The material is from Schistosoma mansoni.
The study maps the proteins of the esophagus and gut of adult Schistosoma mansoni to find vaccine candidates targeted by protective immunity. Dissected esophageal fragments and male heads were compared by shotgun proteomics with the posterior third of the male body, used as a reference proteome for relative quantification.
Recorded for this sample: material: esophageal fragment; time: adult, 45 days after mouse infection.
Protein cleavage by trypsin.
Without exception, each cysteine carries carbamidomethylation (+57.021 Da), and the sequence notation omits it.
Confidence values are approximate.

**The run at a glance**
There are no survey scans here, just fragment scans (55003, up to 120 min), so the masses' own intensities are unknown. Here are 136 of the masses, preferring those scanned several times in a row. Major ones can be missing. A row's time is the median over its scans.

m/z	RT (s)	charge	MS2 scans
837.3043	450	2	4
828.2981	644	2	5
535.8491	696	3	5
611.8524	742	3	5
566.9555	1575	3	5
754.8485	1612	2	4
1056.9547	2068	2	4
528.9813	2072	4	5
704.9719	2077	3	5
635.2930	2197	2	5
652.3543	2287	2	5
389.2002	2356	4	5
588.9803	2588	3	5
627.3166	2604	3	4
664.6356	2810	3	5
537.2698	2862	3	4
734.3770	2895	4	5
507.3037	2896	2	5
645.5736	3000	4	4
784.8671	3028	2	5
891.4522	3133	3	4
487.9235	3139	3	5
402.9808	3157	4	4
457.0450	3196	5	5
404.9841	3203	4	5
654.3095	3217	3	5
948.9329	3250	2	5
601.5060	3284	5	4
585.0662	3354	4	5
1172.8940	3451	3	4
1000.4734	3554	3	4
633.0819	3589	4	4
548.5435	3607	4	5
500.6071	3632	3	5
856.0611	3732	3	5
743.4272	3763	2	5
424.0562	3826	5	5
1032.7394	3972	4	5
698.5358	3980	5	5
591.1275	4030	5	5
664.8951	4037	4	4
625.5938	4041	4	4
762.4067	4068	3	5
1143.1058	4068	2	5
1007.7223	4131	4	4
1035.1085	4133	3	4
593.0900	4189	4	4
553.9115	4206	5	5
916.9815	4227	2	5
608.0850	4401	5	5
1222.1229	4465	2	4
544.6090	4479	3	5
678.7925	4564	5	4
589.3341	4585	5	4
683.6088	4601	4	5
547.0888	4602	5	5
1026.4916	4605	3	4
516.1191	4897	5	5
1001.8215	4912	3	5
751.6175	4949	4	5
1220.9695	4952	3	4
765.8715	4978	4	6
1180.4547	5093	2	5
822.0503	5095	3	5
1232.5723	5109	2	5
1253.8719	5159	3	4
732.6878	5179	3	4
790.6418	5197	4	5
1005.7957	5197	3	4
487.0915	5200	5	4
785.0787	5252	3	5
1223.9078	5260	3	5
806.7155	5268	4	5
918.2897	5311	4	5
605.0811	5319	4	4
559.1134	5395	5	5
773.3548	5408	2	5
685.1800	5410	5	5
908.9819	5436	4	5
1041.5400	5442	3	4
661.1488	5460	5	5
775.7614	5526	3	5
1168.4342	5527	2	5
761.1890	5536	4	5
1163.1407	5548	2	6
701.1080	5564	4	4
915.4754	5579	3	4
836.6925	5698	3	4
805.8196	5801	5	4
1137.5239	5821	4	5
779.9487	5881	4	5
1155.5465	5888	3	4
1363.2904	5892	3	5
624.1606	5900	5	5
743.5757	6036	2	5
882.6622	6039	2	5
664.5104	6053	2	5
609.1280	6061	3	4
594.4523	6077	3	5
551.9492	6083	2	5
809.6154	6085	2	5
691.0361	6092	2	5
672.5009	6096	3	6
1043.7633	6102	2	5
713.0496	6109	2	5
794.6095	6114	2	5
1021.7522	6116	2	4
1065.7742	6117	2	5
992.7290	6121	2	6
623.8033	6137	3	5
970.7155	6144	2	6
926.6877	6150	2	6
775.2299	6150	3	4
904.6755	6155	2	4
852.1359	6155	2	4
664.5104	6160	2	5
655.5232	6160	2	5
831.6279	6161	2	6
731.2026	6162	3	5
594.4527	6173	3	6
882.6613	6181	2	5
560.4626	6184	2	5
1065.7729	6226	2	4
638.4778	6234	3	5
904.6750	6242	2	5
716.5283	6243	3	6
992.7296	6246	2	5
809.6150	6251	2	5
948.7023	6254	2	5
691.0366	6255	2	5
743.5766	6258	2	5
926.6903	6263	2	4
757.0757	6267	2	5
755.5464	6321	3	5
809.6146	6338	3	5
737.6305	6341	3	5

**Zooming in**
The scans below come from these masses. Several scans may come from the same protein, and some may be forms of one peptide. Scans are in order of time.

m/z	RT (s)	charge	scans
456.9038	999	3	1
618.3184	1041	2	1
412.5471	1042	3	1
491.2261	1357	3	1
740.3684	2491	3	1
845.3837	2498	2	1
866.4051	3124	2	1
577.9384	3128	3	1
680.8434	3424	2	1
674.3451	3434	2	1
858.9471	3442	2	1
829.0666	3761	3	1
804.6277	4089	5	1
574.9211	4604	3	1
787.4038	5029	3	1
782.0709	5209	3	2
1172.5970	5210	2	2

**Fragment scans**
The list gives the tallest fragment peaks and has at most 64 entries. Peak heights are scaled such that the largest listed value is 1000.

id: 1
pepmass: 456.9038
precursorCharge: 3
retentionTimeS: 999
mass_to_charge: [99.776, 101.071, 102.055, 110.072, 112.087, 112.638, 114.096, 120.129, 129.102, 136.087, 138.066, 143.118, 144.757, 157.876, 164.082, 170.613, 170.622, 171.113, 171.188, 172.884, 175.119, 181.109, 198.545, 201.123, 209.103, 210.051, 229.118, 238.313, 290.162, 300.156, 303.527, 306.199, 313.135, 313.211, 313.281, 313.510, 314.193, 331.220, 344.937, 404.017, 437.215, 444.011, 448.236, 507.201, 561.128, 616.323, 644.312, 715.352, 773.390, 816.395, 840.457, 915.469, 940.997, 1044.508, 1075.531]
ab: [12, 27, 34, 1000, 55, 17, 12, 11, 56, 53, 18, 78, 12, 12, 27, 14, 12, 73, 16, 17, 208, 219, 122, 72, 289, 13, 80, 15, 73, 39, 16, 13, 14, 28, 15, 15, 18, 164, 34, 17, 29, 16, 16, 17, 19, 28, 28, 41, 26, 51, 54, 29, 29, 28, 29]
Proposed sequence: HAVEVTAQSDRR
Match confidence: 0.90
Annotation:
| m/z | ion |
|---|---|
| 101.071 | Q immonium |
| 102.055 | E immonium |
| 110.072 | H immonium |
| 112.087 | R-17 immonium |
| 143.118 | AV-28 internal |
| 171.113 | AV internal |
| 175.119 | y1 |
| 181.109 | a2 |
| 201.123 | VT internal |
| 209.103 | b2 |
| 229.118 | VE internal |
| 290.162 | b3-18 |
| 300.156 | AVE internal |
| 313.211 | y2-18 |
| 314.193 | y2-17 |
| 331.220 | y2 |
| 437.215 | b4 |
| 616.323 | y11(2+) |
| 644.312 | y5-17 |
| 715.352 | y6-17 |
| 816.395 | y7-17 |
| 915.469 | y8-17 |
| 1044.508 | y9-17 |

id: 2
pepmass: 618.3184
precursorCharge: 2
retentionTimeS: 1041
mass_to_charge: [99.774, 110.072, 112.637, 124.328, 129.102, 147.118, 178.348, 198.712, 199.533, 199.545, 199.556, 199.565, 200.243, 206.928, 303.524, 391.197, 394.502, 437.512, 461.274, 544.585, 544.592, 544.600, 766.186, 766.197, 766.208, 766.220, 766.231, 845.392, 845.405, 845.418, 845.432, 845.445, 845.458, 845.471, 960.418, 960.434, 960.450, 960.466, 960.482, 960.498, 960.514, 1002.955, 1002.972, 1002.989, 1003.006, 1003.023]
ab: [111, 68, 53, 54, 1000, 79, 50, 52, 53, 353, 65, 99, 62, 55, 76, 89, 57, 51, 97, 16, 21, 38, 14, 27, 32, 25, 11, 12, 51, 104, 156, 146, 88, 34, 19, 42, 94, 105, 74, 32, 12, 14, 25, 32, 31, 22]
Proposed sequence: FKDPTADGKEK
Match confidence: 0.90
Annotation:
| m/z | ion |
|---|---|
| 129.102 | y1-18 |
| 391.197 | b3 |
| 461.274 | y4 |
| 845.432 | y8 |
| 960.466 | y9 |
| 960.482 | b9 |

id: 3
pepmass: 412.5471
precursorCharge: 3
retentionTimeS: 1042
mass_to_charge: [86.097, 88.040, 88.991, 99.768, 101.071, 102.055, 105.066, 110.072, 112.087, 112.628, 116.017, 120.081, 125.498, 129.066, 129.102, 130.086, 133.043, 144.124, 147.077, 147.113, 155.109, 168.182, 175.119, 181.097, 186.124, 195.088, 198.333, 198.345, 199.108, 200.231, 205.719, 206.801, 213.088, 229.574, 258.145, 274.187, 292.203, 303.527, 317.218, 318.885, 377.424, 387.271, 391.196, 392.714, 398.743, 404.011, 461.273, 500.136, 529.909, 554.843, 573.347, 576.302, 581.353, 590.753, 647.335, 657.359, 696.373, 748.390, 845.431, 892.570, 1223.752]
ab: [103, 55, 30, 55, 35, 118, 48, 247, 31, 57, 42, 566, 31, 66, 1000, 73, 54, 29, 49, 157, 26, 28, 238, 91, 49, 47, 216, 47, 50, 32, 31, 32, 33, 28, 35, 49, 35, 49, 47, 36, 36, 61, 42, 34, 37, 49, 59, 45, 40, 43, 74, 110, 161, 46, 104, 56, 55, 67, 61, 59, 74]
The same neutral mass as scan 2, in a different charge state and at about the same time. The peaks in common include scan 2's b3, y4 and y8.
Proposed sequence: FKDPTADGKEK
Match confidence: 0.99
Annotation:
| m/z | ion |
|---|---|
| 88.040 | D immonium |
| 102.055 | E immonium |
| 120.081 | F immonium |
| 129.102 | y1-18 |
| 130.086 | y1-17 |
| 147.113 | y1 |
| 258.145 | y2-18 |
| 391.196 | b3 |
| 461.273 | y4 |
| 576.302 | y5 |
| 647.335 | y6 |
| 748.390 | y7 |
| 845.431 | y8 |

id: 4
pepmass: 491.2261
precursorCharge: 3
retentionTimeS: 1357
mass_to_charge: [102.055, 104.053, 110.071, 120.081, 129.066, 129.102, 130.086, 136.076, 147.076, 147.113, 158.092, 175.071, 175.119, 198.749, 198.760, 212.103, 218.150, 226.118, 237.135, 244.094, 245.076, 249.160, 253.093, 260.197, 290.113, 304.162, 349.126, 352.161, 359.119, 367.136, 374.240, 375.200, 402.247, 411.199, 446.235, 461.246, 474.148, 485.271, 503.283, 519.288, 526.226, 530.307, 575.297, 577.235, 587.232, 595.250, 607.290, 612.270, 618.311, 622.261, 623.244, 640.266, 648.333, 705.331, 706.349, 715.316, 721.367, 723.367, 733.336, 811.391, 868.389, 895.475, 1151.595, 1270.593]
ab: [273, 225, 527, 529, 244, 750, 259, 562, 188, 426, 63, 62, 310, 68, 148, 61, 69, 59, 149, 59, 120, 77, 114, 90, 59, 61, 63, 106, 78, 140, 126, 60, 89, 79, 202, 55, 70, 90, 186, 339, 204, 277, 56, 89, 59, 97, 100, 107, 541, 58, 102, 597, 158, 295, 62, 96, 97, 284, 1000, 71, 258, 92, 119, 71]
Proposed sequence: SSVHDNVDDENLK
Match confidence: 0.99
Annotation:
| m/z | ion |
|---|---|
| 102.055 | E immonium |
| 110.071 | H immonium |
| 129.102 | y1-18 |
| 130.086 | y1-17 |
| 147.076 | a2 |
| 147.113 | y1 |
| 175.071 | b2 |
| 260.197 | y2 |
| 352.161 | VHD internal |
| 359.119 | DEN internal |
| 367.136 | HDN internal |
| 374.240 | y3 |
| 411.199 | b4 |
| 474.148 | DDEN internal |
| 485.271 | y4-18 |
| 503.283 | y4 |
| 526.226 | b5 |
| 612.270 | a6 |
| 618.311 | y5 |
| 622.261 | b6-18 |
| 623.244 | b6-17 |
| 640.266 | b6 |
| 733.336 | y6 |

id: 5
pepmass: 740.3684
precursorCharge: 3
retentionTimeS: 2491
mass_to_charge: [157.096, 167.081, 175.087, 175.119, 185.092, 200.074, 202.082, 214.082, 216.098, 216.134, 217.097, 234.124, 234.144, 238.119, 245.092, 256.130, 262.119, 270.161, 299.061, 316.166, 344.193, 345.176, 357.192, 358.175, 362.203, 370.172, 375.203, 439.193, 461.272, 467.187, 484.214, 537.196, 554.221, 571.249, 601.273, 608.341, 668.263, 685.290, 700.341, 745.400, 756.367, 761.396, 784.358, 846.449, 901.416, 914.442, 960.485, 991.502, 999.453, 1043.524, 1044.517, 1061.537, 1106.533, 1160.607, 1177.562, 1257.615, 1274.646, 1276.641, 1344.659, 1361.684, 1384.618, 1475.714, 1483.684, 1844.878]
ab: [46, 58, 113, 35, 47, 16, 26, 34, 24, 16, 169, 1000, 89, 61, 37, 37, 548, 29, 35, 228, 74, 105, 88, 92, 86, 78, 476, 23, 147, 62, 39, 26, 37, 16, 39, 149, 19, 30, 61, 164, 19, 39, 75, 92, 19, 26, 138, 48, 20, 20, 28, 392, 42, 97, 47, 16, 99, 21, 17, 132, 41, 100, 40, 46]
Proposed sequence: NFIPSANNSNVTNTHFVQSK
Match confidence: 0.99
Annotation:
| m/z | ion |
|---|---|
| 157.096 | PS-28 internal |
| 167.081 | PS-18 internal |
| 185.092 | PS internal |
| 202.082 | NS internal |
| 216.098 | TN internal |
| 216.134 | y2-18 |
| 234.124 | a2 |
| 234.144 | y2 |
| 238.119 | PSA-18 internal |
| 245.092 | b2-17 |
| 256.130 | PSA internal |
| 262.119 | b2 |
| 344.193 | y3-18 |
| 345.176 | y3-17 |
| 357.192 | b3-18 |
| 358.175 | b3-17 |
| 362.203 | y3 |
| 370.172 | PSAN internal |
| 375.203 | b3 |
| 461.272 | y4 |
| 484.214 | PSANN internal |
| 571.249 | PSANNS internal |
| 608.341 | y5 |
| 745.400 | y6 |
| 846.449 | y7 |
| 914.442 | y17-17(2+) |
| 960.485 | y8 |
| 1043.524 | y9-18 |
| 1044.517 | y9-17 |
| 1061.537 | y9 |
| 1160.607 | y10 |
| 1257.615 | y11-17 |
| 1274.646 | y11 |
| 1344.659 | y12-17 |
| 1361.684 | y12 |
| 1475.714 | y13 |
| 1844.878 | y17 |

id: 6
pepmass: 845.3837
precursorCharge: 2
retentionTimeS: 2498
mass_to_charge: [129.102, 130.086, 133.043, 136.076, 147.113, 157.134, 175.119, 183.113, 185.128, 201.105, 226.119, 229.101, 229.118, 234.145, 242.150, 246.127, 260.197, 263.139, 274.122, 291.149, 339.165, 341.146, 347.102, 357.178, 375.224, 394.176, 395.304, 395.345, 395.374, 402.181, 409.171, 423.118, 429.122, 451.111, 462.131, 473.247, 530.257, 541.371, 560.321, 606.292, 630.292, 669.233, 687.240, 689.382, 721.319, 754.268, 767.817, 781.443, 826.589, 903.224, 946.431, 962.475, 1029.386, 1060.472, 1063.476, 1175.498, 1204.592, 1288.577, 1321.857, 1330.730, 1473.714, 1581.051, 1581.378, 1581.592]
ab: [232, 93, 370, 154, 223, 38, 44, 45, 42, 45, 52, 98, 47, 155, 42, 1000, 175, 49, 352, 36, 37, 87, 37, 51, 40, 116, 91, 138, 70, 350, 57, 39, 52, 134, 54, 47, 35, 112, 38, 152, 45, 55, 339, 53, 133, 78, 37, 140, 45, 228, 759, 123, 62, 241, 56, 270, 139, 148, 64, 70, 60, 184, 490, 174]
Proposed sequence: CIQLDNPQDCADIK
Match confidence: 0.99
Annotation:
| m/z | ion |
|---|---|
| 129.102 | y1-18 |
| 130.086 | y1-17 |
| 133.043 | a1 |
| 147.113 | y1 |
| 226.119 | PQ internal |
| 229.118 | LD internal |
| 242.150 | IQ internal |
| 246.127 | a2 |
| 260.197 | y2 |
| 274.122 | b2 |
| 341.146 | PQD internal |
| 347.102 | DCA internal |
| 357.178 | QLD internal |
| 375.224 | y3 |
| 402.181 | b3 |
| 462.131 | DCAD internal |
| 606.292 | y5 |
| 630.292 | b5 |
| 687.240 | PQDCAD internal |
| 721.319 | y6 |
| 946.431 | y8 |
| 1060.472 | y9 |
| 1175.498 | y10 |
| 1288.577 | y11 |

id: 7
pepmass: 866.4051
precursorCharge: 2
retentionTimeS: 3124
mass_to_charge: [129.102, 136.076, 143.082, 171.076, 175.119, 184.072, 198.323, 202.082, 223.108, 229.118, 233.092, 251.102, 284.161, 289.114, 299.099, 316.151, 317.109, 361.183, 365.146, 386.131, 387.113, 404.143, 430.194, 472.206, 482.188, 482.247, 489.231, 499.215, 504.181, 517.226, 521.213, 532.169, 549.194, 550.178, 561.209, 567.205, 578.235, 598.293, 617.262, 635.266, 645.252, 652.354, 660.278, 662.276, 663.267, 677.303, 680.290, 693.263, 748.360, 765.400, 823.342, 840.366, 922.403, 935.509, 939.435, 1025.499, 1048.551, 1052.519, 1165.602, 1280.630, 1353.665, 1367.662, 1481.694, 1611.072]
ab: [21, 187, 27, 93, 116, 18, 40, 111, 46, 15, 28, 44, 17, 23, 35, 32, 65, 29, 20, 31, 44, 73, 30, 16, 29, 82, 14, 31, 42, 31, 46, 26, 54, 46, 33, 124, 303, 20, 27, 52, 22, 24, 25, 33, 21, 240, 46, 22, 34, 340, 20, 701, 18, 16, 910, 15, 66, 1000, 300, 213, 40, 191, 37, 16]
Proposed sequence: YSNSDIIVYVGCGER
Match confidence: 0.99
Annotation:
| m/z | ion |
|---|---|
| 136.076 | Y immonium |
| 175.119 | y1 |
| 184.072 | SN-18 internal |
| 202.082 | SN internal |
| 223.108 | a2 |
| 229.118 | DI internal |
| 233.092 | b2-18 |
| 251.102 | b2 |
| 289.114 | SNS internal |
| 299.099 | NSD-18 internal |
| 316.151 | SDI internal |
| 317.109 | NSD internal |
| 361.183 | y3 |
| 365.146 | b3 |
| 404.143 | SNSD internal |
| 430.194 | NSDI internal |
| 521.213 | y4 |
| 549.194 | b5-18 |
| 550.178 | b5-17 |
| 561.209 | y5-17 |
| 567.205 | b5 |
| 578.235 | y5 |
| 660.278 | y6-17 |
| 662.276 | b6-18 |
| 663.267 | b6-17 |
| 677.303 | y6 |
| 680.290 | b6 |
| 823.342 | y7-17 |
| 840.366 | y7 |
| 922.403 | y8-17 |
| 939.435 | y8 |
| 1052.519 | y9 |
| 1165.602 | y10 |
| 1280.630 | y11 |
| 1367.662 | y12 |
| 1481.694 | y13 |

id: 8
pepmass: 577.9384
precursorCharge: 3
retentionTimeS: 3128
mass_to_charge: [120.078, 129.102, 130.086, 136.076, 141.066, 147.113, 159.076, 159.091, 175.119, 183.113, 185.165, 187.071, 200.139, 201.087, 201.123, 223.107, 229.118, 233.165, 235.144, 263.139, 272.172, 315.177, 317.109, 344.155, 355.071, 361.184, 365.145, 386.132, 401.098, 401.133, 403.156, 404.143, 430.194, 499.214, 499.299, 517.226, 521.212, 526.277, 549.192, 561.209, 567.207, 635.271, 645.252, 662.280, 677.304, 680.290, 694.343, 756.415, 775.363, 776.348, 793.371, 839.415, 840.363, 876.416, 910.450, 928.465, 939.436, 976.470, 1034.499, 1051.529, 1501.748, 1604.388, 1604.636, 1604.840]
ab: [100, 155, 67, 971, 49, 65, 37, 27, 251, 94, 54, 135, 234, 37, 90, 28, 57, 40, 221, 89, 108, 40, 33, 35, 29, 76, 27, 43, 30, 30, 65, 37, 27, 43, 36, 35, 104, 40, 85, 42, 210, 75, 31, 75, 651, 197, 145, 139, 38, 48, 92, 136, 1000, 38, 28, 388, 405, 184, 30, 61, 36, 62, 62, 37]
Same neutral mass as scan 7, at another charge and at about the same time. Recurring here: that scan's b5, b6, y1, y3, y4, y6, y7 and y8.
Proposed sequence: YSNSDIIVYVGCGER
Match confidence: 0.99
Annotation:
| m/z | ion |
|---|---|
| 136.076 | Y immonium |
| 159.076 | GE-28 internal |
| 175.119 | y1 |
| 187.071 | GE internal |
| 201.123 | DI-28 internal |
| 223.107 | a2 |
| 229.118 | DI internal |
| 235.144 | VY-28 internal |
| 263.139 | VY internal |
| 317.109 | NSD internal |
| 344.155 | y3-17 |
| 361.184 | y3 |
| 365.145 | b3 |
| 404.143 | SNSD internal |
| 430.194 | NSDI internal |
| 521.212 | y4 |
| 549.192 | b5-18 |
| 561.209 | y5-17 |
| 567.207 | b5 |
| 662.280 | b6-18 |
| 677.304 | y6 |
| 680.290 | b6 |
| 775.363 | b7-18 |
| 776.348 | b7-17 |
| 793.371 | b7 |
| 840.363 | y7 |
| 939.436 | y8 |
| 1034.499 | y9-18 |

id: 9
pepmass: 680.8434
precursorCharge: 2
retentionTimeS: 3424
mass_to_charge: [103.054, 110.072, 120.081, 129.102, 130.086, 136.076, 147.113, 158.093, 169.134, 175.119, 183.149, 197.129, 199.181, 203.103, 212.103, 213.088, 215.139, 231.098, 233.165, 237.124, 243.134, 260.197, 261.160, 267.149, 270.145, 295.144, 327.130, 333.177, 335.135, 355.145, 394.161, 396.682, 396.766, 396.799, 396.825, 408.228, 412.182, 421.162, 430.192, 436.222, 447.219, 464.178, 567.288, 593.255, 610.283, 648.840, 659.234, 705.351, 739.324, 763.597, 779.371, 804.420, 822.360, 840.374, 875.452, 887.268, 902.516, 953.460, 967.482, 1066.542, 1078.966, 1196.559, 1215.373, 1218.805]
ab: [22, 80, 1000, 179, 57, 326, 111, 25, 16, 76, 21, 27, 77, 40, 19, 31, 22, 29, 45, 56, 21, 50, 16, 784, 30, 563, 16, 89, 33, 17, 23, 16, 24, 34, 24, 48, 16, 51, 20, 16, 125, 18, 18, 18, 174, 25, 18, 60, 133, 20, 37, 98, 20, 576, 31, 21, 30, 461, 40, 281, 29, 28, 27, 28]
Proposed sequence: FFIITEYNGEK
Match confidence: 0.99
Annotation:
| m/z | ion |
|---|---|
| 120.081 | F immonium |
| 129.102 | y1-18 |
| 130.086 | y1-17 |
| 136.076 | Y immonium |
| 147.113 | y1 |
| 197.129 | IT-18 internal |
| 203.103 | TE-28 internal |
| 213.088 | TE-18 internal |
| 215.139 | IT internal |
| 231.098 | TE internal |
| 233.165 | FI-28 internal |
| 261.160 | FI internal |
| 267.149 | a2 |
| 295.144 | b2 |
| 333.177 | y3 |
| 335.135 | YNG internal |
| 394.161 | TEY internal |
| 408.228 | b3 |
| 430.192 | y4-17 |
| 447.219 | y4 |
| 464.178 | EYNG internal |
| 593.255 | y5-17 |
| 610.283 | y5 |
| 739.324 | y6 |
| 822.360 | y7-18 |
| 840.374 | y7 |
| 953.460 | y8 |
| 1066.542 | y9 |
| 1196.559 | b10-18 |

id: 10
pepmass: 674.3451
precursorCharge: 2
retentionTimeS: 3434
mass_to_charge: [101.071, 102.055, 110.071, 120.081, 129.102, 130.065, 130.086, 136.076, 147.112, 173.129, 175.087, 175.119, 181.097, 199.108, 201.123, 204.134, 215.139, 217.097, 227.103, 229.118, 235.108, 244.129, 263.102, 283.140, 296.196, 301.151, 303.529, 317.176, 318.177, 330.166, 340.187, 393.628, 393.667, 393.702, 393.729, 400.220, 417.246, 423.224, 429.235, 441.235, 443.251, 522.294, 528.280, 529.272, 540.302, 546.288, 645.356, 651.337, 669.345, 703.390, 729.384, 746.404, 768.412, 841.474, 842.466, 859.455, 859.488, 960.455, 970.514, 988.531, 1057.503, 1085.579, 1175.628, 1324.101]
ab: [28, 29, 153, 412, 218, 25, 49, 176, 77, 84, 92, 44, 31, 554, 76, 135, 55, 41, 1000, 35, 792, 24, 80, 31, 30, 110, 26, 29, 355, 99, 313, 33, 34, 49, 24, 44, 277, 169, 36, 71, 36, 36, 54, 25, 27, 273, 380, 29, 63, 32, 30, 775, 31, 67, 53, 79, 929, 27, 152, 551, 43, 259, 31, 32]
Proposed sequence: DFPELTVEVNGK
Match confidence: 0.99
Annotation:
| m/z | ion |
|---|---|
| 102.055 | E immonium |
| 120.081 | F immonium |
| 129.102 | y1-18 |
| 130.086 | y1-17 |
| 147.112 | y1 |
| 173.129 | TV-28 internal |
| 199.108 | PE-28 internal |
| 201.123 | TV internal |
| 204.134 | y2 |
| 215.139 | LT internal |
| 227.103 | PE internal |
| 229.118 | VE internal |
| 235.108 | a2 |
| 263.102 | b2 |
| 301.151 | y3-17 |
| 318.177 | y3 |
| 330.166 | TVE internal |
| 340.187 | PEL internal |
| 400.220 | y4-17 |
| 417.246 | y4 |
| 429.235 | TVEV internal |
| 441.235 | PELT internal |
| 443.251 | ELTV internal |
| 528.280 | y5-18 |
| 540.302 | PELTV internal |
| 546.288 | y5 |
| 645.356 | y6 |
| 669.345 | PELTVE internal |
| 729.384 | y7-17 |
| 746.404 | y7 |
| 841.474 | y8-18 |
| 842.466 | y8-17 |
| 859.488 | y8 |
| 970.514 | y9-18 |
| 988.531 | y9 |
| 1085.579 | y10 |

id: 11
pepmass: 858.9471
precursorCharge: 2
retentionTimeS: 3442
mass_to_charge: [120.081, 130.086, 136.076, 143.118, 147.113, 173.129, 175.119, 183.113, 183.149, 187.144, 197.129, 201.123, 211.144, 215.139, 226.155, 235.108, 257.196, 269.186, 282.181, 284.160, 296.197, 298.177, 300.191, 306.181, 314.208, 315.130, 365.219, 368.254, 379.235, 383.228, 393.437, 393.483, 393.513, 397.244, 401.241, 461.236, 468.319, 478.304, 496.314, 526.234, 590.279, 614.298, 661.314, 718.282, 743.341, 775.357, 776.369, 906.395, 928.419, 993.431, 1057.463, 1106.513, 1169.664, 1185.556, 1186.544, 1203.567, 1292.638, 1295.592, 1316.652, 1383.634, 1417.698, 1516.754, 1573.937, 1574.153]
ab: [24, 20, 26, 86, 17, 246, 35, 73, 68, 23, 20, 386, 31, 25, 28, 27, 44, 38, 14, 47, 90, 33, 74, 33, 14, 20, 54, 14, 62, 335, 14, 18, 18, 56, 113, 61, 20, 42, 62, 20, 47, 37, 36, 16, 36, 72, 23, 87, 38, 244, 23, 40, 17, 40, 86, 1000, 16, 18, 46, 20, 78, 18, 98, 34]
Proposed sequence: SIVTLPISMNAENAEK
Match confidence: 0.99
Annotation:
| m/z | ion |
|---|---|
| 130.086 | y1-17 |
| 147.113 | y1 |
| 173.129 | a2 |
| 183.113 | b2-18 |
| 183.149 | LP-28 internal |
| 187.144 | TL-28 internal |
| 197.129 | TL-18 internal |
| 201.123 | b2 |
| 211.144 | LP internal |
| 215.139 | TL internal |
| 282.181 | b3-18 |
| 296.197 | IVT-18 internal |
| 298.177 | PIS internal |
| 300.191 | b3 |
| 314.208 | IVT internal |
| 315.130 | NAE internal |
| 383.228 | b4-18 |
| 401.241 | b4 |
| 461.236 | y4 |
| 496.314 | b5-18 |
| 590.279 | y5 |
| 614.298 | PISMNA internal |
| 661.314 | y6 |
| 775.357 | y7 |
| 906.395 | y8 |
| 993.431 | y9 |
| 1106.513 | y10 |
| 1185.556 | y11-18 |
| 1186.544 | y11-17 |
| 1203.567 | y11 |
| 1316.652 | y12 |
| 1417.698 | y13 |
| 1516.754 | y14 |

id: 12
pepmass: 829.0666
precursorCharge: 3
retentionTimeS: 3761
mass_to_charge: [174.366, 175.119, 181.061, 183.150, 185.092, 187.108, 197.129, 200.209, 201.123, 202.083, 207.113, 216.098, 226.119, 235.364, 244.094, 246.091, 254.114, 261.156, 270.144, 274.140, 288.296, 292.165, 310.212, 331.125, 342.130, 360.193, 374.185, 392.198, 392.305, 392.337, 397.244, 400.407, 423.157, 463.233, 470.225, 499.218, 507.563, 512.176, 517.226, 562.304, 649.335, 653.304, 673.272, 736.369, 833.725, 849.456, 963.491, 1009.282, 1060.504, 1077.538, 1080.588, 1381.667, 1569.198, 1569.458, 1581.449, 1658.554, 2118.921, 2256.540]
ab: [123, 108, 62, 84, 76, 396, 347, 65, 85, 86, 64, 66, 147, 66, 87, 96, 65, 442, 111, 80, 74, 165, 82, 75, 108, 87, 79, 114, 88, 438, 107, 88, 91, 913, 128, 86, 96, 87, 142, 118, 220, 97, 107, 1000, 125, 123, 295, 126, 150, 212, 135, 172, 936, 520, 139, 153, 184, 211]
Proposed sequence: SVSNESSSPVLSSFNNLSSVAMNK
Match confidence: 0.99
Annotation:
| m/z | ion |
|---|---|
| 185.092 | SP internal |
| 187.108 | b2 |
| 197.129 | PV internal |
| 201.123 | LS internal |
| 202.083 | SN internal |
| 216.098 | NE-28 internal |
| 244.094 | NE internal |
| 246.091 | MN internal |
| 261.156 | y2 |
| 274.140 | b3 |
| 310.212 | PVL internal |
| 331.125 | SNE internal |
| 374.185 | y3-18 |
| 392.198 | y3 |
| 397.244 | SPVL internal |
| 463.233 | y4 |
| 499.218 | b5-18 |
| 517.226 | b5 |
| 562.304 | y5 |
| 649.335 | y6 |
| 673.272 | b7-18 |
| 736.369 | y7 |
| 849.456 | y8 |
| 963.491 | y9 |
| 1060.504 | y10-17 |
| 1077.538 | y10 |

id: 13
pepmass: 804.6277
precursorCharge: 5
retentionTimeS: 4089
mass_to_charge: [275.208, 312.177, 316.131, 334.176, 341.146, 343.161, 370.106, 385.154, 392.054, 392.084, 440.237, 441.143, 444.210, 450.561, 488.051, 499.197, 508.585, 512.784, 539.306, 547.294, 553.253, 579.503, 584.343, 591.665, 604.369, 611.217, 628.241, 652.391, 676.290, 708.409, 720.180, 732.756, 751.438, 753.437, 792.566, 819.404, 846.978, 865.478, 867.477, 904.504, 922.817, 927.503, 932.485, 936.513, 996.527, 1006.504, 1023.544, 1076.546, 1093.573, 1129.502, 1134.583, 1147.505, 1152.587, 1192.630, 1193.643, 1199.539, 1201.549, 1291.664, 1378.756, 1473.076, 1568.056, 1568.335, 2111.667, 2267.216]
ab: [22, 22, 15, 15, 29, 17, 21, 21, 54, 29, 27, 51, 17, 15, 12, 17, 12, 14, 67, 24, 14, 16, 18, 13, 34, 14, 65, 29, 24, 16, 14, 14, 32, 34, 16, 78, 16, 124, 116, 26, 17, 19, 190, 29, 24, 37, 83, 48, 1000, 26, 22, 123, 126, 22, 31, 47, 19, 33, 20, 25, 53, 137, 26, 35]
Proposed sequence: KVEWEFIPTSGLKPGMHITGGDIYGIVPENTLVQHR
Match confidence: 0.90
Annotation:
| m/z | ion |
|---|---|
| 312.177 | y2 |
| 316.131 | EW internal |
| 334.176 | IYG internal |
| 341.146 | PEN internal |
| 343.161 | PTSG internal |
| 440.237 | y3 |
| 539.306 | y4 |
| 547.294 | y9(2+) |
| 584.343 | PTSGLK internal |
| 652.391 | y5 |
| 753.437 | y6 |
| 819.404 | b6 |
| 867.477 | y7 |
| 932.485 | b7 |
| 996.527 | y8 |
| 1093.573 | y9 |
| 1192.630 | y10 |
| 1193.643 | y10 isotope |

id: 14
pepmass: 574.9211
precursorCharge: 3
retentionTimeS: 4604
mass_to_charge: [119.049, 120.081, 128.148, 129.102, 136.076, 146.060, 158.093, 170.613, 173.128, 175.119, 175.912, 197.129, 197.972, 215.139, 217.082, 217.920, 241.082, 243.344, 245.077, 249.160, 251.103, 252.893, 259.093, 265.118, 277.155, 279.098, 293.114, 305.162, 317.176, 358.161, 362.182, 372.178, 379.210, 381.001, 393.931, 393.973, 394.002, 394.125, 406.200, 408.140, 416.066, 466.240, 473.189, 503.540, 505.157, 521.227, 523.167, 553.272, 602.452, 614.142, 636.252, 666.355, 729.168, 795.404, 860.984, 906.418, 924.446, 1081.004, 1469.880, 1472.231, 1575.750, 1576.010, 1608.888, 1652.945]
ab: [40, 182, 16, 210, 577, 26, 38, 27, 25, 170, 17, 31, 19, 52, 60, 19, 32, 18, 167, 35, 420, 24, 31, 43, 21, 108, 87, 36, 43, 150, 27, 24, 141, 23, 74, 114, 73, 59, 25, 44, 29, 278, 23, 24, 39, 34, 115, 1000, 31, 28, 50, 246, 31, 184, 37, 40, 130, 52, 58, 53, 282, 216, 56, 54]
Proposed sequence: DYDELYEEISSGFR
Match confidence: 0.99
Annotation:
| m/z | ion |
|---|---|
| 120.081 | F immonium |
| 136.076 | Y immonium |
| 158.093 | y1-17 |
| 175.119 | y1 |
| 217.082 | DE-28 internal |
| 241.082 | EE-18 internal |
| 245.077 | DE internal |
| 249.160 | LY-28 internal |
| 251.103 | a2 |
| 259.093 | EE internal |
| 265.118 | YE-28 internal |
| 277.155 | LY internal |
| 279.098 | b2 |
| 293.114 | YE internal |
| 305.162 | y2-17 |
| 358.161 | DEL internal |
| 362.182 | y3-17 |
| 372.178 | EEI internal |
| 379.210 | y3 |
| 394.125 | b3 |
| 406.200 | ELY internal |
| 408.140 | YDE internal |
| 466.240 | y4 |
| 505.157 | b4-18 |
| 521.227 | YDEL internal |
| 523.167 | b4 |
| 553.272 | y5 |
| 636.252 | b5 |
| 666.355 | y6 |
| 795.404 | y7 |
| 924.446 | y8 |

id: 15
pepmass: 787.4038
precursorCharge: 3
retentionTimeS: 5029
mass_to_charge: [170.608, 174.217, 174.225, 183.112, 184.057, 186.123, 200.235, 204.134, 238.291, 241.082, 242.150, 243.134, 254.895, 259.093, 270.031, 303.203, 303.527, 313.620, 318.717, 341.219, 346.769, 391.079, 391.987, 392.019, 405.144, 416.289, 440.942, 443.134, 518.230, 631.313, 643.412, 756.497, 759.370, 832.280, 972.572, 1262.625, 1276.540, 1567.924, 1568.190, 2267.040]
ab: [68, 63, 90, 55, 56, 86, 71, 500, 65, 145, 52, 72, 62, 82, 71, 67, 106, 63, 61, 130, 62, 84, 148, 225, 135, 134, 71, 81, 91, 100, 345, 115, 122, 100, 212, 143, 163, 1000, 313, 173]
Proposed sequence: M(ox)QEILQEEEELSEIVQLVGK
Match confidence: 0.99
Annotation:
| m/z | ion |
|---|---|
| 186.123 | y2-18 |
| 204.134 | y2 |
| 303.203 | y3 |
| 341.219 | IVQ internal |
| 405.144 | b3 |
| 416.289 | y4 |
| 518.230 | b4 |
| 631.313 | b5 |
| 643.412 | y6 |
| 756.497 | y7 |
| 759.370 | b6 |
| 972.572 | y9 |

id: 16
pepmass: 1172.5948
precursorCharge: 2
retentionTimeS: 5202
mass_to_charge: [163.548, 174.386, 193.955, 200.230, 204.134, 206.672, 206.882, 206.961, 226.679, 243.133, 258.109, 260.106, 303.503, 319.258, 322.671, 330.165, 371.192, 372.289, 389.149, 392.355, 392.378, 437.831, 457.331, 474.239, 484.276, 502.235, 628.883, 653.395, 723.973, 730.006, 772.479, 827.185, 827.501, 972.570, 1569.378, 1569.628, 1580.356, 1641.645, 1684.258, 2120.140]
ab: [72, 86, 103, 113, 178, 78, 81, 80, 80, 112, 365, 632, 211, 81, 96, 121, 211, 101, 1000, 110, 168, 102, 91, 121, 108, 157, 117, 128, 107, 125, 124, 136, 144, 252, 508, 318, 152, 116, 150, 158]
Proposed sequence: MQEILQEEEELSEIVQLVGK
Match confidence: 0.90
Annotation:
| m/z | ion |
|---|---|
| 204.134 | y2 |
| 260.106 | b2 |
| 330.165 | ELS internal |
| 371.192 | QEI internal |
| 389.149 | b3 |
| 474.239 | a4 |
| 484.276 | QEIL internal |
| 502.235 | b4 |
| 972.570 | y9 |

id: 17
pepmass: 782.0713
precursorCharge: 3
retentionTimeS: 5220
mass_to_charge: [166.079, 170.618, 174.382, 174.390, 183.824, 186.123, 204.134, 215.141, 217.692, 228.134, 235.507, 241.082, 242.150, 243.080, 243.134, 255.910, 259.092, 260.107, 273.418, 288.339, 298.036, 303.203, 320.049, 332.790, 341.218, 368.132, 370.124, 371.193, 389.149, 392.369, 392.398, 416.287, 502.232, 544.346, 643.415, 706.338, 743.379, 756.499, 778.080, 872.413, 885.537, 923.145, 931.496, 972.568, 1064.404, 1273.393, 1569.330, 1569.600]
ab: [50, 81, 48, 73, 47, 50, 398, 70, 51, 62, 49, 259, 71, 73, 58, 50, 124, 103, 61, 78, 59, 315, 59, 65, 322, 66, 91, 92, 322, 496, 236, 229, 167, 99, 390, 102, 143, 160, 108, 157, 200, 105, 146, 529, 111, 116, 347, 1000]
The same neutral mass as scan 16, in a different charge state and at about the same time. The peaks in common include scan 16's b2, b3, b4, y2 and y9.
Proposed sequence: MQEILQEEEELSEIVQLVGK
Match confidence: 0.99
Annotation:
| m/z | ion |
|---|---|
| 186.123 | y2-18 |
| 204.134 | y2 |
| 215.141 | EI-28 internal |
| 228.134 | VQ internal |
| 241.082 | EE-18 internal |
| 242.150 | LQ internal |
| 243.080 | b2-17 |
| 243.134 | EI internal |
| 259.092 | EE internal |
| 260.107 | b2 |
| 303.203 | y3 |
| 341.218 | IVQ internal |
| 371.193 | QEI internal |
| 389.149 | b3 |
| 416.287 | y4 |
| 502.232 | b4 |
| 544.346 | y5 |
| 643.415 | y6 |
| 743.379 | b6 |
| 756.499 | y7 |
| 872.413 | b7 |
| 885.537 | y8 |
| 972.568 | y9 |

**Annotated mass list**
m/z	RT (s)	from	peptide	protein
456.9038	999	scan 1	HAVEVTAQSDRR	H(+)-transporting two-sector ATPase (A0A3Q0KP48)
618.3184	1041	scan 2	FKDPTADGKEK	H(+)-transporting two-sector ATPase (A0A3Q0KP48)
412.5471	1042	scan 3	FKDPTADGKEK	H(+)-transporting two-sector ATPase (A0A3Q0KP48)
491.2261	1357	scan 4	SSVHDNVDDENLK	Ras-associating domain-containing protein (A0A3Q0KQU8)
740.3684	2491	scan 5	NFIPSANNSNVTNTHFVQSK	Ras-associating domain-containing protein (A0A3Q0KQU8)
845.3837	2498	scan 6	CIQLDNPQDCADIK	Ras-associating domain-containing protein (A0A3Q0KQU8)
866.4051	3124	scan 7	YSNSDIIVYVGCGER	H(+)-transporting two-sector ATPase (A0A3Q0KP48)
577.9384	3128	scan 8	YSNSDIIVYVGCGER	H(+)-transporting two-sector ATPase (A0A3Q0KP48)
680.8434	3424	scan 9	FFIITEYNGEK	Ras-associating domain-containing protein (A0A3Q0KQU8)
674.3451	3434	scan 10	DFPELTVEVNGK	H(+)-transporting two-sector ATPase (A0A3Q0KP48)
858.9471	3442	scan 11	SIVTLPISMNAENAEK	Ras-associating domain-containing protein (A0A3Q0KQU8)
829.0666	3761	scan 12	SVSNESSSPVLSSFNNLSSVAMNK	Ras-associating domain-containing protein (A0A3Q0KQU8)
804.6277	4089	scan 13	KVEWEFIPTSGLKPGMHITGGDIYGIVPENTLVQHR	H(+)-transporting two-sector ATPase (A0A3Q0KP48)
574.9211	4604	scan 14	DYDELYEEISSGFR	H(+)-transporting two-sector ATPase (A0A3Q0KP48)
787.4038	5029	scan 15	M(ox)QEILQEEEELSEIVQLVGK	H(+)-transporting two-sector ATPase (A0A3Q0KP48)
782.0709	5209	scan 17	MQEILQEEEELSEIVQLVGK	H(+)-transporting two-sector ATPase (A0A3Q0KP48)
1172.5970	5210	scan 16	MQEILQEEEELSEIVQLVGK	H(+)-transporting two-sector ATPase (A0A3Q0KP48)

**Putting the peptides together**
- Scans 1, 2, 3, 7, 8, 10, 13, 14, 15, 16 and 17: 7 peptides of H(+)-transporting two-sector ATPase (A0A3Q0KP48). These scans cover residues 131-166, 267-281, 291-302, 481-500, 555-566, 588-598 and 602-615 of its 620 residues.
- Scans 4, 5, 6, 9, 11 and 12: 6 peptides of Ras-associating domain-containing protein (A0A3Q0KQU8). These scans cover residues 54-64, 99-112, 209-224, 428-440, 557-580 and 668-687 of its 1052 residues.